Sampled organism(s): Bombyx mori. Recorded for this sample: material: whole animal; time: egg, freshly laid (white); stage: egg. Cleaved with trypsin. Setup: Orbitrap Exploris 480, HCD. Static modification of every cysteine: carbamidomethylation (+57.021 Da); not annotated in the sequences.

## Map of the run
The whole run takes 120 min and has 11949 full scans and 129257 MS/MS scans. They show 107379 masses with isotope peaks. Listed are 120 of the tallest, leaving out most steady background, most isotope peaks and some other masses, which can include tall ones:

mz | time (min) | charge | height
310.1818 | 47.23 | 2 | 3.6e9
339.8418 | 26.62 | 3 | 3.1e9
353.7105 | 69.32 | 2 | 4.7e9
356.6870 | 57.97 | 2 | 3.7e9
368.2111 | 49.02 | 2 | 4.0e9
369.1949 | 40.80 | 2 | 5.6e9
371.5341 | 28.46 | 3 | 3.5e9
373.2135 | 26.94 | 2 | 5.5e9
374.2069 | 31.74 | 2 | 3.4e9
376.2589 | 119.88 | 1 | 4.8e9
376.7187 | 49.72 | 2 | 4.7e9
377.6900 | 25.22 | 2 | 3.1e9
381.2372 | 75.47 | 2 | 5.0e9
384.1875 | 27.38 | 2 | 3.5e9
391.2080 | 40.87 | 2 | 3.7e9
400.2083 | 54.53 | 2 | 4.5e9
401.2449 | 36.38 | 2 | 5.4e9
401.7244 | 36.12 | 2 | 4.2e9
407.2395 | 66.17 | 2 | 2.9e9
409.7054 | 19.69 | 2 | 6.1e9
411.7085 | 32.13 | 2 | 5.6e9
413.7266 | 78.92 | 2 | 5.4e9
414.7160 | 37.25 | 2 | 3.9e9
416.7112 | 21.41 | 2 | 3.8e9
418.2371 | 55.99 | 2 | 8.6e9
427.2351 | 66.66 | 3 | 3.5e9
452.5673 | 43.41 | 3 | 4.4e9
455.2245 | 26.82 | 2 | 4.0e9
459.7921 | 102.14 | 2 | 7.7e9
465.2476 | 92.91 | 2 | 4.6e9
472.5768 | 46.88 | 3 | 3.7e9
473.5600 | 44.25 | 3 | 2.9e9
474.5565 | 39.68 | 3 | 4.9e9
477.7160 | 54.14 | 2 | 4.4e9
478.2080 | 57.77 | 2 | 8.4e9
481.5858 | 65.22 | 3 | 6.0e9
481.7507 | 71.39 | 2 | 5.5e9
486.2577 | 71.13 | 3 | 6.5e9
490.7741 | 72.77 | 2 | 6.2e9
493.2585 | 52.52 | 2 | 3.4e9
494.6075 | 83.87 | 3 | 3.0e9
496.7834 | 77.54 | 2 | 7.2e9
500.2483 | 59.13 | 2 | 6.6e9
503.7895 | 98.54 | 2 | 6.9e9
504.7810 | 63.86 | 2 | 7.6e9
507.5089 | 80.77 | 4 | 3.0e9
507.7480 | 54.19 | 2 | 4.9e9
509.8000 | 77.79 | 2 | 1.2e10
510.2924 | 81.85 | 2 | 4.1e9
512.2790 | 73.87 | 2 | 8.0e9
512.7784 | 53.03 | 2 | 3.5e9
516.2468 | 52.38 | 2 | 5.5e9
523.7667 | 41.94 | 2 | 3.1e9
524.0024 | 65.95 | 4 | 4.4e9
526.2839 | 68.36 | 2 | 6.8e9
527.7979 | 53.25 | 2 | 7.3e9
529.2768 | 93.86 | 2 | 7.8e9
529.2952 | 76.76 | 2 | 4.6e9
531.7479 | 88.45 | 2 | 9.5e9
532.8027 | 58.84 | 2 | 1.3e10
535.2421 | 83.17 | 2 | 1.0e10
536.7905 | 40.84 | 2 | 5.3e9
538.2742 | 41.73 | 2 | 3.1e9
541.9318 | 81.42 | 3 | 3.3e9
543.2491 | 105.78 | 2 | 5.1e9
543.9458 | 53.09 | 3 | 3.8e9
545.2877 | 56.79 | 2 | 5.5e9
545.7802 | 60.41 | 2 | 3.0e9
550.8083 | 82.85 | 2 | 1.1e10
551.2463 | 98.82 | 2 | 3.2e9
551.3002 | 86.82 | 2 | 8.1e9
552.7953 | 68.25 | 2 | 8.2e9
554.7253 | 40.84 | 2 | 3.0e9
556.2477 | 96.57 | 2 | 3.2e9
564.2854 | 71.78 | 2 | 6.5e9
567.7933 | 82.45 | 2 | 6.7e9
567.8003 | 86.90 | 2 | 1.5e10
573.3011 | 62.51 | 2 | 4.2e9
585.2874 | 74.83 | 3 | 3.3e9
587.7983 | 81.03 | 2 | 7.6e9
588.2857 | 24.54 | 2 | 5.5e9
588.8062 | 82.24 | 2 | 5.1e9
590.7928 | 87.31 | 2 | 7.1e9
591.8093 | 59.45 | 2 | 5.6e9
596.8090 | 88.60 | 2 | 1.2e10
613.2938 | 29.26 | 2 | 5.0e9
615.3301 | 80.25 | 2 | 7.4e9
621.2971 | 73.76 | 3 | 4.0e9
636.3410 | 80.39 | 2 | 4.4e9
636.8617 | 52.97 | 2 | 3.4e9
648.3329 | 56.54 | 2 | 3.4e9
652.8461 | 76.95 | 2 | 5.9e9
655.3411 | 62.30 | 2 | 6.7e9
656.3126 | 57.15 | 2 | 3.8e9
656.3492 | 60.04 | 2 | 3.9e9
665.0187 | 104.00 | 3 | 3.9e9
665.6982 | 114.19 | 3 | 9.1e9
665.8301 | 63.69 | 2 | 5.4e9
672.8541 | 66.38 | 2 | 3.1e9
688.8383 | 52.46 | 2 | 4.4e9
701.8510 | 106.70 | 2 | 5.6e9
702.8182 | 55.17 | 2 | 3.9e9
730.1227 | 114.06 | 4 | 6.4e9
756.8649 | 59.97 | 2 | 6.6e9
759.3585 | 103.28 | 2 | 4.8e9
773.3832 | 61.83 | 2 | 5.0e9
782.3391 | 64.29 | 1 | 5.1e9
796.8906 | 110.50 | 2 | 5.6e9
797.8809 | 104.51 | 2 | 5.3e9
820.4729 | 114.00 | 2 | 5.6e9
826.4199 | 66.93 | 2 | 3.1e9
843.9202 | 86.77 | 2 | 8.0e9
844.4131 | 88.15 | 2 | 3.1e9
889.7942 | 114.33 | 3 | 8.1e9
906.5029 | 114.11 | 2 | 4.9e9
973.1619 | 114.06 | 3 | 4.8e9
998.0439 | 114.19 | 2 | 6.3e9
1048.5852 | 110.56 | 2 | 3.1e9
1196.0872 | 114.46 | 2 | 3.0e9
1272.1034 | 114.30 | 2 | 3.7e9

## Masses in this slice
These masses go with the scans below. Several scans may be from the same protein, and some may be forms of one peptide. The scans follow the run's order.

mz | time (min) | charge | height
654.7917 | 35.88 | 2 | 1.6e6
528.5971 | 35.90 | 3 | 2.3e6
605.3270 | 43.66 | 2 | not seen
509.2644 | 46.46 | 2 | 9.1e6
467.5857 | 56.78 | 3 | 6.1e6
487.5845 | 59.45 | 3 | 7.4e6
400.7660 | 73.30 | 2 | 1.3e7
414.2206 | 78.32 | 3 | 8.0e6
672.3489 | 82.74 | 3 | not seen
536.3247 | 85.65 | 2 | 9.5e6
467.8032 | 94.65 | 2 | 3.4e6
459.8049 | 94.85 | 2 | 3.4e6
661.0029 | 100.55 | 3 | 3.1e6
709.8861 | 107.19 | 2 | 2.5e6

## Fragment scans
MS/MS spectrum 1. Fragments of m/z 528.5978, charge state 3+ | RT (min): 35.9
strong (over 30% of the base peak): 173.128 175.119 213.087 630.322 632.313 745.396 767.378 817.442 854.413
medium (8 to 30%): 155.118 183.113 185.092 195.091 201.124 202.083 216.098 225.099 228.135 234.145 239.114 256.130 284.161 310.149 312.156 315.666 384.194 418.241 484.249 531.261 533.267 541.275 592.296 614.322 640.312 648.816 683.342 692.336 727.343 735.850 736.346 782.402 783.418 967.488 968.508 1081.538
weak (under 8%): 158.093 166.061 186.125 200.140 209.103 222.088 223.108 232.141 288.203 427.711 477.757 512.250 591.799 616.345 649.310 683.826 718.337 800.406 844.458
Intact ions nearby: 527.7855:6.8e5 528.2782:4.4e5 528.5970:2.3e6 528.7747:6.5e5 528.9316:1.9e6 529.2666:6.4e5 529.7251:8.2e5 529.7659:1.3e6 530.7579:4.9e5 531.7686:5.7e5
Peptide candidates:
1) LSSNTNLSHPDATAR [99%]
Source protein: Ubiquitin carboxyl-terminal hydrolase 7 (A0A8R2C6P0)
Peak identities:
630.322 → y6+
854.413 → y8+
213.087 → internal PD
173.128 → a2+
767.378 → y7+
175.119 → y1+
418.241 → y4+
201.124 → b2+
736.346 → y14++ isotope
967.488 → y9+
183.113 → b2-H2O+
735.850 → y14++
692.336 → y13++
202.083 → internal SN
1081.538 → y10+
216.098 → internal NT
185.092 → internal PD-CO
727.343 → y14-NH3++
541.275 → y10++
484.249 → y9++
315.666 → y6++
225.099 → internal SH
533.267 → y5+
384.194 → y7++
228.135 → internal NL
640.312 → y12-NH3++
592.296 → y11++ isotope
648.816 → y12++
591.799 → y11++
427.711 → y8++
683.826 → y13-NH3++
200.140 → internal NL-CO
158.093 → y1-NH3+

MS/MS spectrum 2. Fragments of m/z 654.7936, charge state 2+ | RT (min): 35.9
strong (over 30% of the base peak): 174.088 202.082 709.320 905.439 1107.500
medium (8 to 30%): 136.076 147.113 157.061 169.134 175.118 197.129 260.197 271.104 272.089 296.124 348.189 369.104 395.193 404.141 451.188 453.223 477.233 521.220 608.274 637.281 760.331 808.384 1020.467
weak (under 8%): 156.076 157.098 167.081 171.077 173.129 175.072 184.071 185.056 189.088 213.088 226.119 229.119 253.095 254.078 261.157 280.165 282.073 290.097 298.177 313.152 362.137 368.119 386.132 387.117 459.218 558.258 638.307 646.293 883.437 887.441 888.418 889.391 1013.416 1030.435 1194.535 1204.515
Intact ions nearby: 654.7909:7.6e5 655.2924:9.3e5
Peptide candidates:
1) NSSDPVTMESNK [99%]
Source protein: Exportin-1 (A0A8R1WJ60)
Peak identities:
905.439 → y8+
202.082 → b2+
174.088 → a2+
709.320 → y6+
1107.500 → y10+
157.061 → internal SS-H2O
1020.467 → y9+
608.274 → y5+
453.223 → y8++
348.189 → y3+
477.233 → y4+
169.134 → internal PV-CO
147.113 → y1+
808.384 → y7+
404.141 → b4+
197.129 → internal PV
271.104 → b3-H2O+
272.089 → b3-NH3+
888.418 → y8-NH3+
887.441 → y8-H2O+
298.177 → internal PVT
387.117 → b4-NH3+
459.218 → y4-H2O+
558.258 → internal PVTME
386.132 → b4-H2O+
185.056 → b2-NH3+
290.097 → internal SSD
280.165 → internal PVT-H2O
362.137 → internal TME
184.071 → b2-H2O+
261.157 → y2+
175.072 → internal SS
1194.535 → y11+
213.088 → internal DP

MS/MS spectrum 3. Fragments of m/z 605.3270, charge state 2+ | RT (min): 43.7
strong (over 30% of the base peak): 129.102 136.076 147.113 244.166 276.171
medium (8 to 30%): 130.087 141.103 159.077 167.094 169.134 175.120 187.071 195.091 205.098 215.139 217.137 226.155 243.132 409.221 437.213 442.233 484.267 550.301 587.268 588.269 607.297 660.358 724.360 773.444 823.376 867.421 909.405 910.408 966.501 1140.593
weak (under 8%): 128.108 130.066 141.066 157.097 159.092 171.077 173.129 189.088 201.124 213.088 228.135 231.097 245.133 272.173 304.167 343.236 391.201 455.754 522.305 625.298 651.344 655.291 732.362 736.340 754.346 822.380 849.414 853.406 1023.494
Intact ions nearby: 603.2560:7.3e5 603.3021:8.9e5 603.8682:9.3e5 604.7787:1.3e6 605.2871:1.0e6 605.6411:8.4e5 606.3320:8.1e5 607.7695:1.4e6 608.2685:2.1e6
Peptide candidates:
1) LEGHITSEVPK [99%]
Source protein: Exportin-1 (A0A8R1WJ60)
Peak identities:
244.166 → y2+
129.102 → y1-H2O+
147.113 → y1+
867.421 → b8+
226.155 → y2-H2O+
437.213 → b4+
660.358 → y6+
130.087 → y1-NH3+
409.221 → a4+
966.501 → b9+
215.139 → a2+
773.444 → y7+
550.301 → b5+
484.267 → y9++
243.132 → b2+
849.414 → b8-H2O+
343.236 → y3+
522.305 → a5+
651.344 → b6+
455.754 → y8++

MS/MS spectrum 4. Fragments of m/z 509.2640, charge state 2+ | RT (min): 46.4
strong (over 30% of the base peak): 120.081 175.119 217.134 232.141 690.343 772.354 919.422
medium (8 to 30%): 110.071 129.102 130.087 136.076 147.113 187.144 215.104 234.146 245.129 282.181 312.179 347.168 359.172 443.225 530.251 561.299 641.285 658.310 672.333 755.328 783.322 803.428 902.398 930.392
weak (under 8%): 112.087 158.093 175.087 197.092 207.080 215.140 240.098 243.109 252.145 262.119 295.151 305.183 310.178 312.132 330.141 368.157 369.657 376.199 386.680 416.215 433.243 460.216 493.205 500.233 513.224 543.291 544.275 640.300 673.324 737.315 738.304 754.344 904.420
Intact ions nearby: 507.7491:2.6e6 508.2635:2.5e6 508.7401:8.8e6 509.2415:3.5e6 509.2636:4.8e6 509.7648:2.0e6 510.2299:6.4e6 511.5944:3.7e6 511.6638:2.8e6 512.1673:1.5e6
Peptide candidates:
1) (+42.01)-ATLEQQASK [99%]
Source protein: Exportin-1 (A0A8R1WJ60)
Peak identities:
690.343 → y6+
129.102 → y1-H2O+
147.113 → y1+
215.104 → b2+
234.146 → y2+
130.087 → y1-NH3+
561.299 → y5+
672.333 → y6-H2O+
803.428 → y7+
544.275 → y5-NH3+
305.183 → y3+
197.092 → b2-H2O+
310.178 → b3-H2O+
433.243 → y4+
673.324 → y6-NH3+
416.215 → y4-NH3+
543.291 → y5-H2O+

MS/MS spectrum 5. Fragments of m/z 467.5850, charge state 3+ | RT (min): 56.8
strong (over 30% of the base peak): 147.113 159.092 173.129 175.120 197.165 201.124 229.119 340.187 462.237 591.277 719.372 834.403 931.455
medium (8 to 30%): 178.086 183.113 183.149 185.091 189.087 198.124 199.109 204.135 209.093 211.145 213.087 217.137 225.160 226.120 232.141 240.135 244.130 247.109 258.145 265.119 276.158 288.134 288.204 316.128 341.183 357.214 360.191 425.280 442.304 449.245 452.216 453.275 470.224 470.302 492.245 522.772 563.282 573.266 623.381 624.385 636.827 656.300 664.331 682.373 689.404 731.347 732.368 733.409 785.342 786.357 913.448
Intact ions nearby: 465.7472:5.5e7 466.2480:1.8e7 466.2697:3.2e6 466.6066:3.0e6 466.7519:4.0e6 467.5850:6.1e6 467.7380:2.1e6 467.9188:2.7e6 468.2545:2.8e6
Peptide candidates:
1) KLDIPDKEWEK [99%]
Source protein: Ubiquitin carboxyl-terminal hydrolase 7 (A0A8R2C6P0)
Peak identities:
931.455 → y7+
147.113 → y1+
201.124 → internal LD-CO
340.187 → b3-NH3+
229.119 → internal LD
462.237 → y3+
591.277 → y4+
159.092 → immonium W
834.403 → y6+
719.372 → y5+
341.183 → internal PDK
258.145 → y2-H2O+
442.304 → a4+
470.302 → b4+
573.266 → y4-H2O+
357.214 → b3+
213.087 → internal PD
453.275 → b4-NH3+
656.300 → internal PDKEW
470.224 → internal PDKE
183.149 → internal IP-CO
276.158 → y2+
636.827 → y10++
316.128 → internal EW
185.091 → internal PD-CO
913.448 → y7-H2O+
522.772 → y8++
288.134 → internal EW-CO
360.191 → y5++
211.145 → internal IP
225.160 → b2-NH3+
682.373 → b6+
244.130 → internal DK

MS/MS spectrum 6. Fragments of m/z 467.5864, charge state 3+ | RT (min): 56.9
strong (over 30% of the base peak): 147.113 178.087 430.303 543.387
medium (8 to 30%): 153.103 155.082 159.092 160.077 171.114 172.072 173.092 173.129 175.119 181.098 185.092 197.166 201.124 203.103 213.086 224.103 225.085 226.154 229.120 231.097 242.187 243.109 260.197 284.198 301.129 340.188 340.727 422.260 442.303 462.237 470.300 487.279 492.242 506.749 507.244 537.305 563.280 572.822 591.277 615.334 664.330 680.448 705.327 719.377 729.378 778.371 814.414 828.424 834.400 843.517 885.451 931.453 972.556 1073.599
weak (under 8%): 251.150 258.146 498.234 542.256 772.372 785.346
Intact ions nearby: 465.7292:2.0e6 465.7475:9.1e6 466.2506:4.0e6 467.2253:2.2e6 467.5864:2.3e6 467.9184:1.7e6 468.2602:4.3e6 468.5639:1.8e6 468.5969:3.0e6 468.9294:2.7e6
The same precursor as scan 5 and at about the same time. The peaks in common include scan 5's b4+, y1+, y3+, y4+, y5+, y6+ and y7+.
Peptide candidates:
1) KLDIPDKEWEK [99%]
Source protein: Ubiquitin carboxyl-terminal hydrolase 7 (A0A8R2C6P0)
Peak identities:
147.113 → y1+
931.453 → y7+
159.092 → immonium W
462.237 → y3+
340.188 → b3-NH3+
591.277 → y4+
470.300 → b4+
442.303 → a4+
834.400 → y6+
242.187 → b2+
719.377 → y5+
785.346 → internal PDKEWE
258.146 → y2-H2O+

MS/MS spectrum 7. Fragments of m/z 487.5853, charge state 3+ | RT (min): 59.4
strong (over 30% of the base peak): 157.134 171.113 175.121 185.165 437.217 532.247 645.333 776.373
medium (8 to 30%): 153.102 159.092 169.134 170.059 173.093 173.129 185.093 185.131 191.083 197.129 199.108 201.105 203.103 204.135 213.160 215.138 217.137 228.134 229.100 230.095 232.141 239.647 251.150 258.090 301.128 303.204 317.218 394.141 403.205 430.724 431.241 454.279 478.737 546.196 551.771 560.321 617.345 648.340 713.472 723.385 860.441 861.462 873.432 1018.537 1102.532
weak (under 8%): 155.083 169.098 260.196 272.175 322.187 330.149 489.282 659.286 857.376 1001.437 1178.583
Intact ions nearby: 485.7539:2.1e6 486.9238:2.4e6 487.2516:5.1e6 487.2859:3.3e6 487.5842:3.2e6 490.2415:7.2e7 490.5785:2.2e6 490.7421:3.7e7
Peptide candidates:
1) IAPCSSNLYHLGK with an M+1 precursor [90%]
Source protein: Exportin-1 (A0A8R1WJ60)
Peak identities:
157.134 → a2+
204.135 → y2+
185.131 → b2+
454.279 → y4+
317.218 → y3+
617.345 → y5+
1018.537 → y9+
1178.583 → y10+

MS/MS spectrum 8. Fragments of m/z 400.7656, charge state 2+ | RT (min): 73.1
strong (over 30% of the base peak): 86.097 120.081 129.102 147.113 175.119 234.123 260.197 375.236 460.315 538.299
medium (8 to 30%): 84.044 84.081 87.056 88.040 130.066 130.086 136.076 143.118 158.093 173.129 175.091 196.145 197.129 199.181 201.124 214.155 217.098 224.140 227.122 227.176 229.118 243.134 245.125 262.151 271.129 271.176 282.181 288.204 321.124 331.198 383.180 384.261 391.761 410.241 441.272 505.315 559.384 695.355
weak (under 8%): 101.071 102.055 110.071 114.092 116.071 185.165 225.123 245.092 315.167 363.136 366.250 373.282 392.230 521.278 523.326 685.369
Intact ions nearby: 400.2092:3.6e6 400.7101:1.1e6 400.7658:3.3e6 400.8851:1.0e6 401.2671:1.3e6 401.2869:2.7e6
Peptide candidates:
1) QLVSILK [90%]
Source protein: Exportin-1 (A0A8R1WJ60)
Peak identities:
86.097 → immonium L/I
147.113 → y1+
260.197 → y2+
460.315 → y4+
129.102 → y1-H2O+
130.086 → y1-NH3+
84.081 → immonium K-NH3
559.384 → y5+
391.761 → parent-H2O++
84.044 → immonium Q-NH3
410.241 → b4-H2O+
214.155 → a2+
224.140 → b2-H2O+
101.071 → a1+
523.326 → b5-H2O+
225.123 → b2-NH3+
373.282 → y3+

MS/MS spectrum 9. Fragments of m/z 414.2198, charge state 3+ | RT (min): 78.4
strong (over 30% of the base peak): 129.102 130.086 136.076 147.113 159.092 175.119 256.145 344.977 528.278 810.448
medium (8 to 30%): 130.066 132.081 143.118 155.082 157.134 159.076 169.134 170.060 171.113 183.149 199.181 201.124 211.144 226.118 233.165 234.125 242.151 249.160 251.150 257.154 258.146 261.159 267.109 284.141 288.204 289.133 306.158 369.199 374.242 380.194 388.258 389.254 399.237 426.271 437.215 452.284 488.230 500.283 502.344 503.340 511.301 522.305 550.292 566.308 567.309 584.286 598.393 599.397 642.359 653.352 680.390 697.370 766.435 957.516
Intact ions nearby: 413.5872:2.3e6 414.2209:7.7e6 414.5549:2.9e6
Peptide candidates:
1) PWFGLEHINK [99%]
Source protein: Ubiquitin carboxyl-terminal hydrolase 7 (A0A8R2C6P0)
Peak identities:
159.092 → immonium W
129.102 → y1-H2O+
256.145 → a2+
147.113 → y1+
810.448 → y7+
130.086 → y1-NH3+
284.141 → b2+
261.159 → y2+
511.301 → y4+
437.215 → internal GLEH
374.242 → y3+
380.194 → internal LEH
957.516 → y8+
488.230 → b4+

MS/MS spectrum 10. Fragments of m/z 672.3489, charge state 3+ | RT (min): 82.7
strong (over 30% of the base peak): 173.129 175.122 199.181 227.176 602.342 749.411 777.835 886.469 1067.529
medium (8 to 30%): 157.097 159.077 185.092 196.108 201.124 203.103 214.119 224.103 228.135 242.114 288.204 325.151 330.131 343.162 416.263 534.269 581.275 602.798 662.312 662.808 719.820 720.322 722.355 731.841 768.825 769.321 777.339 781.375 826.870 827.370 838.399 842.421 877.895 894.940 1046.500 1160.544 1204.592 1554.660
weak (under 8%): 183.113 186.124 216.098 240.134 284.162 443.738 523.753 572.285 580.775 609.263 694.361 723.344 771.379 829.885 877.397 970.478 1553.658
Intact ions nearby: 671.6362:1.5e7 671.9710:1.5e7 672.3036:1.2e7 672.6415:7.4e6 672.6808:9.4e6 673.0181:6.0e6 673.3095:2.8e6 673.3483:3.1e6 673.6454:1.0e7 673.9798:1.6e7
Peptide candidates:
1) LLLNVEEHPQAAQSFYR [99%]
Source protein: Exportin-1 (A0A8R1WJ60)
Peak identities:
1067.529 → y9+
199.181 → a2+
227.176 → b2+
175.122 → y1+
894.940 → y15++
838.399 → y14++
343.162 → internal NVE
325.151 → internal NVE-H2O
781.375 → y13++
1204.592 → y10+
602.798 → y10++
842.421 → y7+
534.269 → y9++
731.841 → y12++
970.478 → y8+
771.379 → y6+
829.885 → y14-NH3++
572.285 → y4+

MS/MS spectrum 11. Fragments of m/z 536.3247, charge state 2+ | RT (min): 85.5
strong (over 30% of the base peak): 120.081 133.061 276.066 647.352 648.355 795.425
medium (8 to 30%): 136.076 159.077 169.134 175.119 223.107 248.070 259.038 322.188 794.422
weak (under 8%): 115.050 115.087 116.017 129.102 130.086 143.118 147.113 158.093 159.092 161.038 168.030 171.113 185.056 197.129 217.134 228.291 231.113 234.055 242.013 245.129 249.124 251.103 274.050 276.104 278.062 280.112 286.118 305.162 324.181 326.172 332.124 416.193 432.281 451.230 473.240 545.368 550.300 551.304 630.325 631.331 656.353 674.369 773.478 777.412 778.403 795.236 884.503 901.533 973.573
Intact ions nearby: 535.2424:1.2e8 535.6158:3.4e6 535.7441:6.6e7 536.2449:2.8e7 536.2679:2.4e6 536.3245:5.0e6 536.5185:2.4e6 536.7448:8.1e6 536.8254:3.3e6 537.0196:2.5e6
Peptide candidates:
1) VAQDILTALK [90%]
Source protein: Exportin-1 (A0A8R1WJ60)
Peak identities:
795.425 → b8-NH3+
143.118 → a2+
773.478 → y7+
129.102 → y1-H2O+
432.281 → y4+
171.113 → b2+
130.086 → y1-NH3+
147.113 → y1+
545.368 → y5+
901.533 → y8+
884.503 → y8-NH3+
Another precursor seems to contribute: DCFPVEFR/2 at m/z 535.24, with y1+ 175.119, b2+ 276.066, y2+ 322.188, y3+ 451.230, y4+ 550.300, y5+ 647.352, y6+ 794.422

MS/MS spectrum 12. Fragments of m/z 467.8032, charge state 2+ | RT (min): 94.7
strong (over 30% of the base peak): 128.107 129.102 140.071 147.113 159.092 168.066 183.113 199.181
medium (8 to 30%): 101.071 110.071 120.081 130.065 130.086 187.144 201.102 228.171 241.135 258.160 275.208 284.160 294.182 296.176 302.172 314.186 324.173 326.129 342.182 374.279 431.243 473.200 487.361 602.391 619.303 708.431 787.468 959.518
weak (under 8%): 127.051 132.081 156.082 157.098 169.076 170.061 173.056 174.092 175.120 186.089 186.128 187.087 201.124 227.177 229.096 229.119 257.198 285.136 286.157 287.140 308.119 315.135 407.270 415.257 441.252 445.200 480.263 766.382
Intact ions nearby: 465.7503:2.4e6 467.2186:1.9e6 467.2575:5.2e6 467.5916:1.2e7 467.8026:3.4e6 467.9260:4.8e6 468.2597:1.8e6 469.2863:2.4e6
Peptide candidates:
1) LISTLIFK [80%]
Source protein: Exportin-1 (A0A8R1WJ60), if the peptide is right
Peak identities:
129.102 → y1-H2O+
147.113 → y1+
199.181 → a2+
120.081 → immonium F
294.182 → y2+
130.086 → y1-NH3+
708.431 → y6+
227.177 → b2+
415.257 → b4+
407.270 → y3+

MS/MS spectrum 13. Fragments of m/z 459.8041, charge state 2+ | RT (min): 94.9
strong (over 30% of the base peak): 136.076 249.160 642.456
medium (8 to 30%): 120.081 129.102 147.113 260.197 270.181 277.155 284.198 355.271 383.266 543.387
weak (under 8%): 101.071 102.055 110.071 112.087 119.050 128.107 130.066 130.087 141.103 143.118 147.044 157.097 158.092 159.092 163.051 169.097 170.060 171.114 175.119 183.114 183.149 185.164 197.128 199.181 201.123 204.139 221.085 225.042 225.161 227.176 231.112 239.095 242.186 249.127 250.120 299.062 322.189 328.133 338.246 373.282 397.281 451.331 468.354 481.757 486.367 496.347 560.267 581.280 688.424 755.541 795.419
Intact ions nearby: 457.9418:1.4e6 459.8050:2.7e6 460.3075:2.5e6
Peptide candidates:
1) YIVGLIIK [99%]
Source protein: Exportin-1 (A0A8R1WJ60)
Peak identities:
136.076 → immonium Y
249.160 → a2+
642.456 → y6+
270.181 → internal IVG
260.197 → y2+
383.266 → internal IVGL
355.271 → y3-H2O+
147.113 → y1+
277.155 → b2+
129.102 → y1-H2O+
543.387 → y5+
284.198 → internal GLI
373.282 → y3+
755.541 → y7+
130.087 → y1-NH3+
199.181 → internal LI-CO
397.281 → internal GLII
242.186 → y2-H2O+
227.176 → internal LI
468.354 → y4-H2O+
486.367 → y4+
171.114 → internal GL
157.097 → internal VG
143.118 → internal GL-CO

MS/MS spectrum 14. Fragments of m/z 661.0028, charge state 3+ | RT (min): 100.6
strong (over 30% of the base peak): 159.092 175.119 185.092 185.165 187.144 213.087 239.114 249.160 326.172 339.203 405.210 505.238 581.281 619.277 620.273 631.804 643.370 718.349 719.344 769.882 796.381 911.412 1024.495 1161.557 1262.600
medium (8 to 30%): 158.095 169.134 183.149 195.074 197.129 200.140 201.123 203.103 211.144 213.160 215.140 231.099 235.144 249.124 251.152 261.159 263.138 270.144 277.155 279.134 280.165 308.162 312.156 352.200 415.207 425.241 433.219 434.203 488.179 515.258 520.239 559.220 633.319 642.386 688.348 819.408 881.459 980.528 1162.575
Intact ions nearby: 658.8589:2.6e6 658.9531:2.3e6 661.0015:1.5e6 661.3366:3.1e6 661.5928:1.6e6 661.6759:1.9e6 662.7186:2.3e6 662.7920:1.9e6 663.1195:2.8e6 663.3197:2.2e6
Peptide candidates:
1) ETLVYLTHLDYLDTER [99%]
Source protein: Exportin-1 (A0A8R1WJ60)
Peak identities:
1024.495 → y8+
175.119 → y1+
911.412 → y7+
213.087 → b2-H2O+
581.281 → y9++
796.381 → y6+
1161.557 → y9+
769.882 → y12++
326.172 → b3-H2O+
405.210 → y3+
1262.600 → y10+
239.114 → internal TH
185.165 → internal LV-CO
631.804 → y10++
187.144 → internal TL-CO
249.160 → internal YL-CO
215.140 → internal TL
308.162 → y5-H2O++
203.103 → a2+
231.099 → b2+
352.200 → internal LTH
251.152 → internal HL
688.348 → y11++
520.239 → y4+
819.408 → y13++
633.319 → y5+
158.095 → y1-NH3+
213.160 → internal LV
277.155 → internal YL
235.144 → internal VY-CO
263.138 → internal VY
197.129 → internal TL-H2O
425.241 → b4-H2O+
515.258 → internal YLTH

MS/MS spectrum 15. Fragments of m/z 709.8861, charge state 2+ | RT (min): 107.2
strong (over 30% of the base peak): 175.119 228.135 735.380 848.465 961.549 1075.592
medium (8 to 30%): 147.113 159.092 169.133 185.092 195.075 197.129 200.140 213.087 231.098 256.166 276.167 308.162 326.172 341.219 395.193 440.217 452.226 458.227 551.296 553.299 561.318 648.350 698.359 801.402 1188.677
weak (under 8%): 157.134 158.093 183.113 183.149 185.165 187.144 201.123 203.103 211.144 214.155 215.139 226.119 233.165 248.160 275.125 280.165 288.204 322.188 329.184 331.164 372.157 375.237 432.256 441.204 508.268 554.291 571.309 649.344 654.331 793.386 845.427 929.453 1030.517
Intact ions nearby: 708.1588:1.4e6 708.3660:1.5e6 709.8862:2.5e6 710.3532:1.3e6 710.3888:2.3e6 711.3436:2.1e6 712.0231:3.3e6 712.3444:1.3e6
Peptide candidates:
1) ETLNLISSWVTR [99%]
Source protein: Exportin-1 (A0A8R1WJ60)
Peak identities:
735.380 → y6+
848.465 → y7+
1075.592 → y9+
961.549 → y8+
175.119 → y1+
228.135 → internal LN
213.087 → b2-H2O+
648.350 → y5+
326.172 → b3-H2O+
553.299 → b5-H2O+
159.092 → immonium W
440.217 → b4-H2O+
231.098 → b2+
1188.677 → y10+
200.140 → internal LN-CO
276.167 → y2+
561.318 → y4+
197.129 → internal TL-H2O
341.219 → internal LNL
458.227 → b4+
203.103 → a2+
375.237 → y3+
183.113 → internal IS-H2O
571.309 → b5+
441.204 → b4-NH3+
187.144 → internal TL-CO
215.139 → internal TL
329.184 → internal TLN
201.123 → internal IS
158.093 → y1-NH3+

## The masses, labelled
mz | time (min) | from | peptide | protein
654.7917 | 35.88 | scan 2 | NSSDPVTMESNK | Exportin-1 (A0A8R1WJ60)
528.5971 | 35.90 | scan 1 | LSSNTNLSHPDATAR | Ubiquitin carboxyl-terminal hydrolase 7 (A0A8R2C6P0)
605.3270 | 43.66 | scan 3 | LEGHITSEVPK | Exportin-1 (A0A8R1WJ60)
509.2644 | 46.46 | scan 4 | (+42.01)-ATLEQQASK | Exportin-1 (A0A8R1WJ60)
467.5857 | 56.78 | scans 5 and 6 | KLDIPDKEWEK | Ubiquitin carboxyl-terminal hydrolase 7 (A0A8R2C6P0)
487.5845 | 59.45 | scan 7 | IAPCSSNLYHLGK with an M+1 precursor | Exportin-1 (A0A8R1WJ60)
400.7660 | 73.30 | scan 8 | QLVSILK | Exportin-1 (A0A8R1WJ60)
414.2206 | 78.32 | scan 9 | PWFGLEHINK | Ubiquitin carboxyl-terminal hydrolase 7 (A0A8R2C6P0)
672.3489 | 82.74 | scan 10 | LLLNVEEHPQAAQSFYR | Exportin-1 (A0A8R1WJ60)
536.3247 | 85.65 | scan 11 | VAQDILTALK | Exportin-1 (A0A8R1WJ60)
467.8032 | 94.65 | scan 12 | LISTLIFK (uncertain) | Exportin-1 (A0A8R1WJ60), if the peptide is right
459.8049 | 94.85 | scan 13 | YIVGLIIK | Exportin-1 (A0A8R1WJ60)
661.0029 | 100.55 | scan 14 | ETLVYLTHLDYLDTER | Exportin-1 (A0A8R1WJ60)
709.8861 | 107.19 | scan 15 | ETLNLISSWVTR | Exportin-1 (A0A8R1WJ60)

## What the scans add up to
- Scans 1, 5, 6 and 9: 3 peptides of Ubiquitin carboxyl-terminal hydrolase 7 (A0A8R2C6P0). These scans cover residues 1042-1052 and 1079-1103 of its 1121 residues.
- Scans 2, 3, 4, 7, 8, 10, 11, 13, 14 and 15: 10 peptides of Exportin-1 (A0A8R1WJ60). These scans cover residues 2-10, 40-49, 100-119, 377-389, 447-462, 675-681, 742-753, 800-810 and 889-905 of its 1058 residues. Scan 12 may belong here too.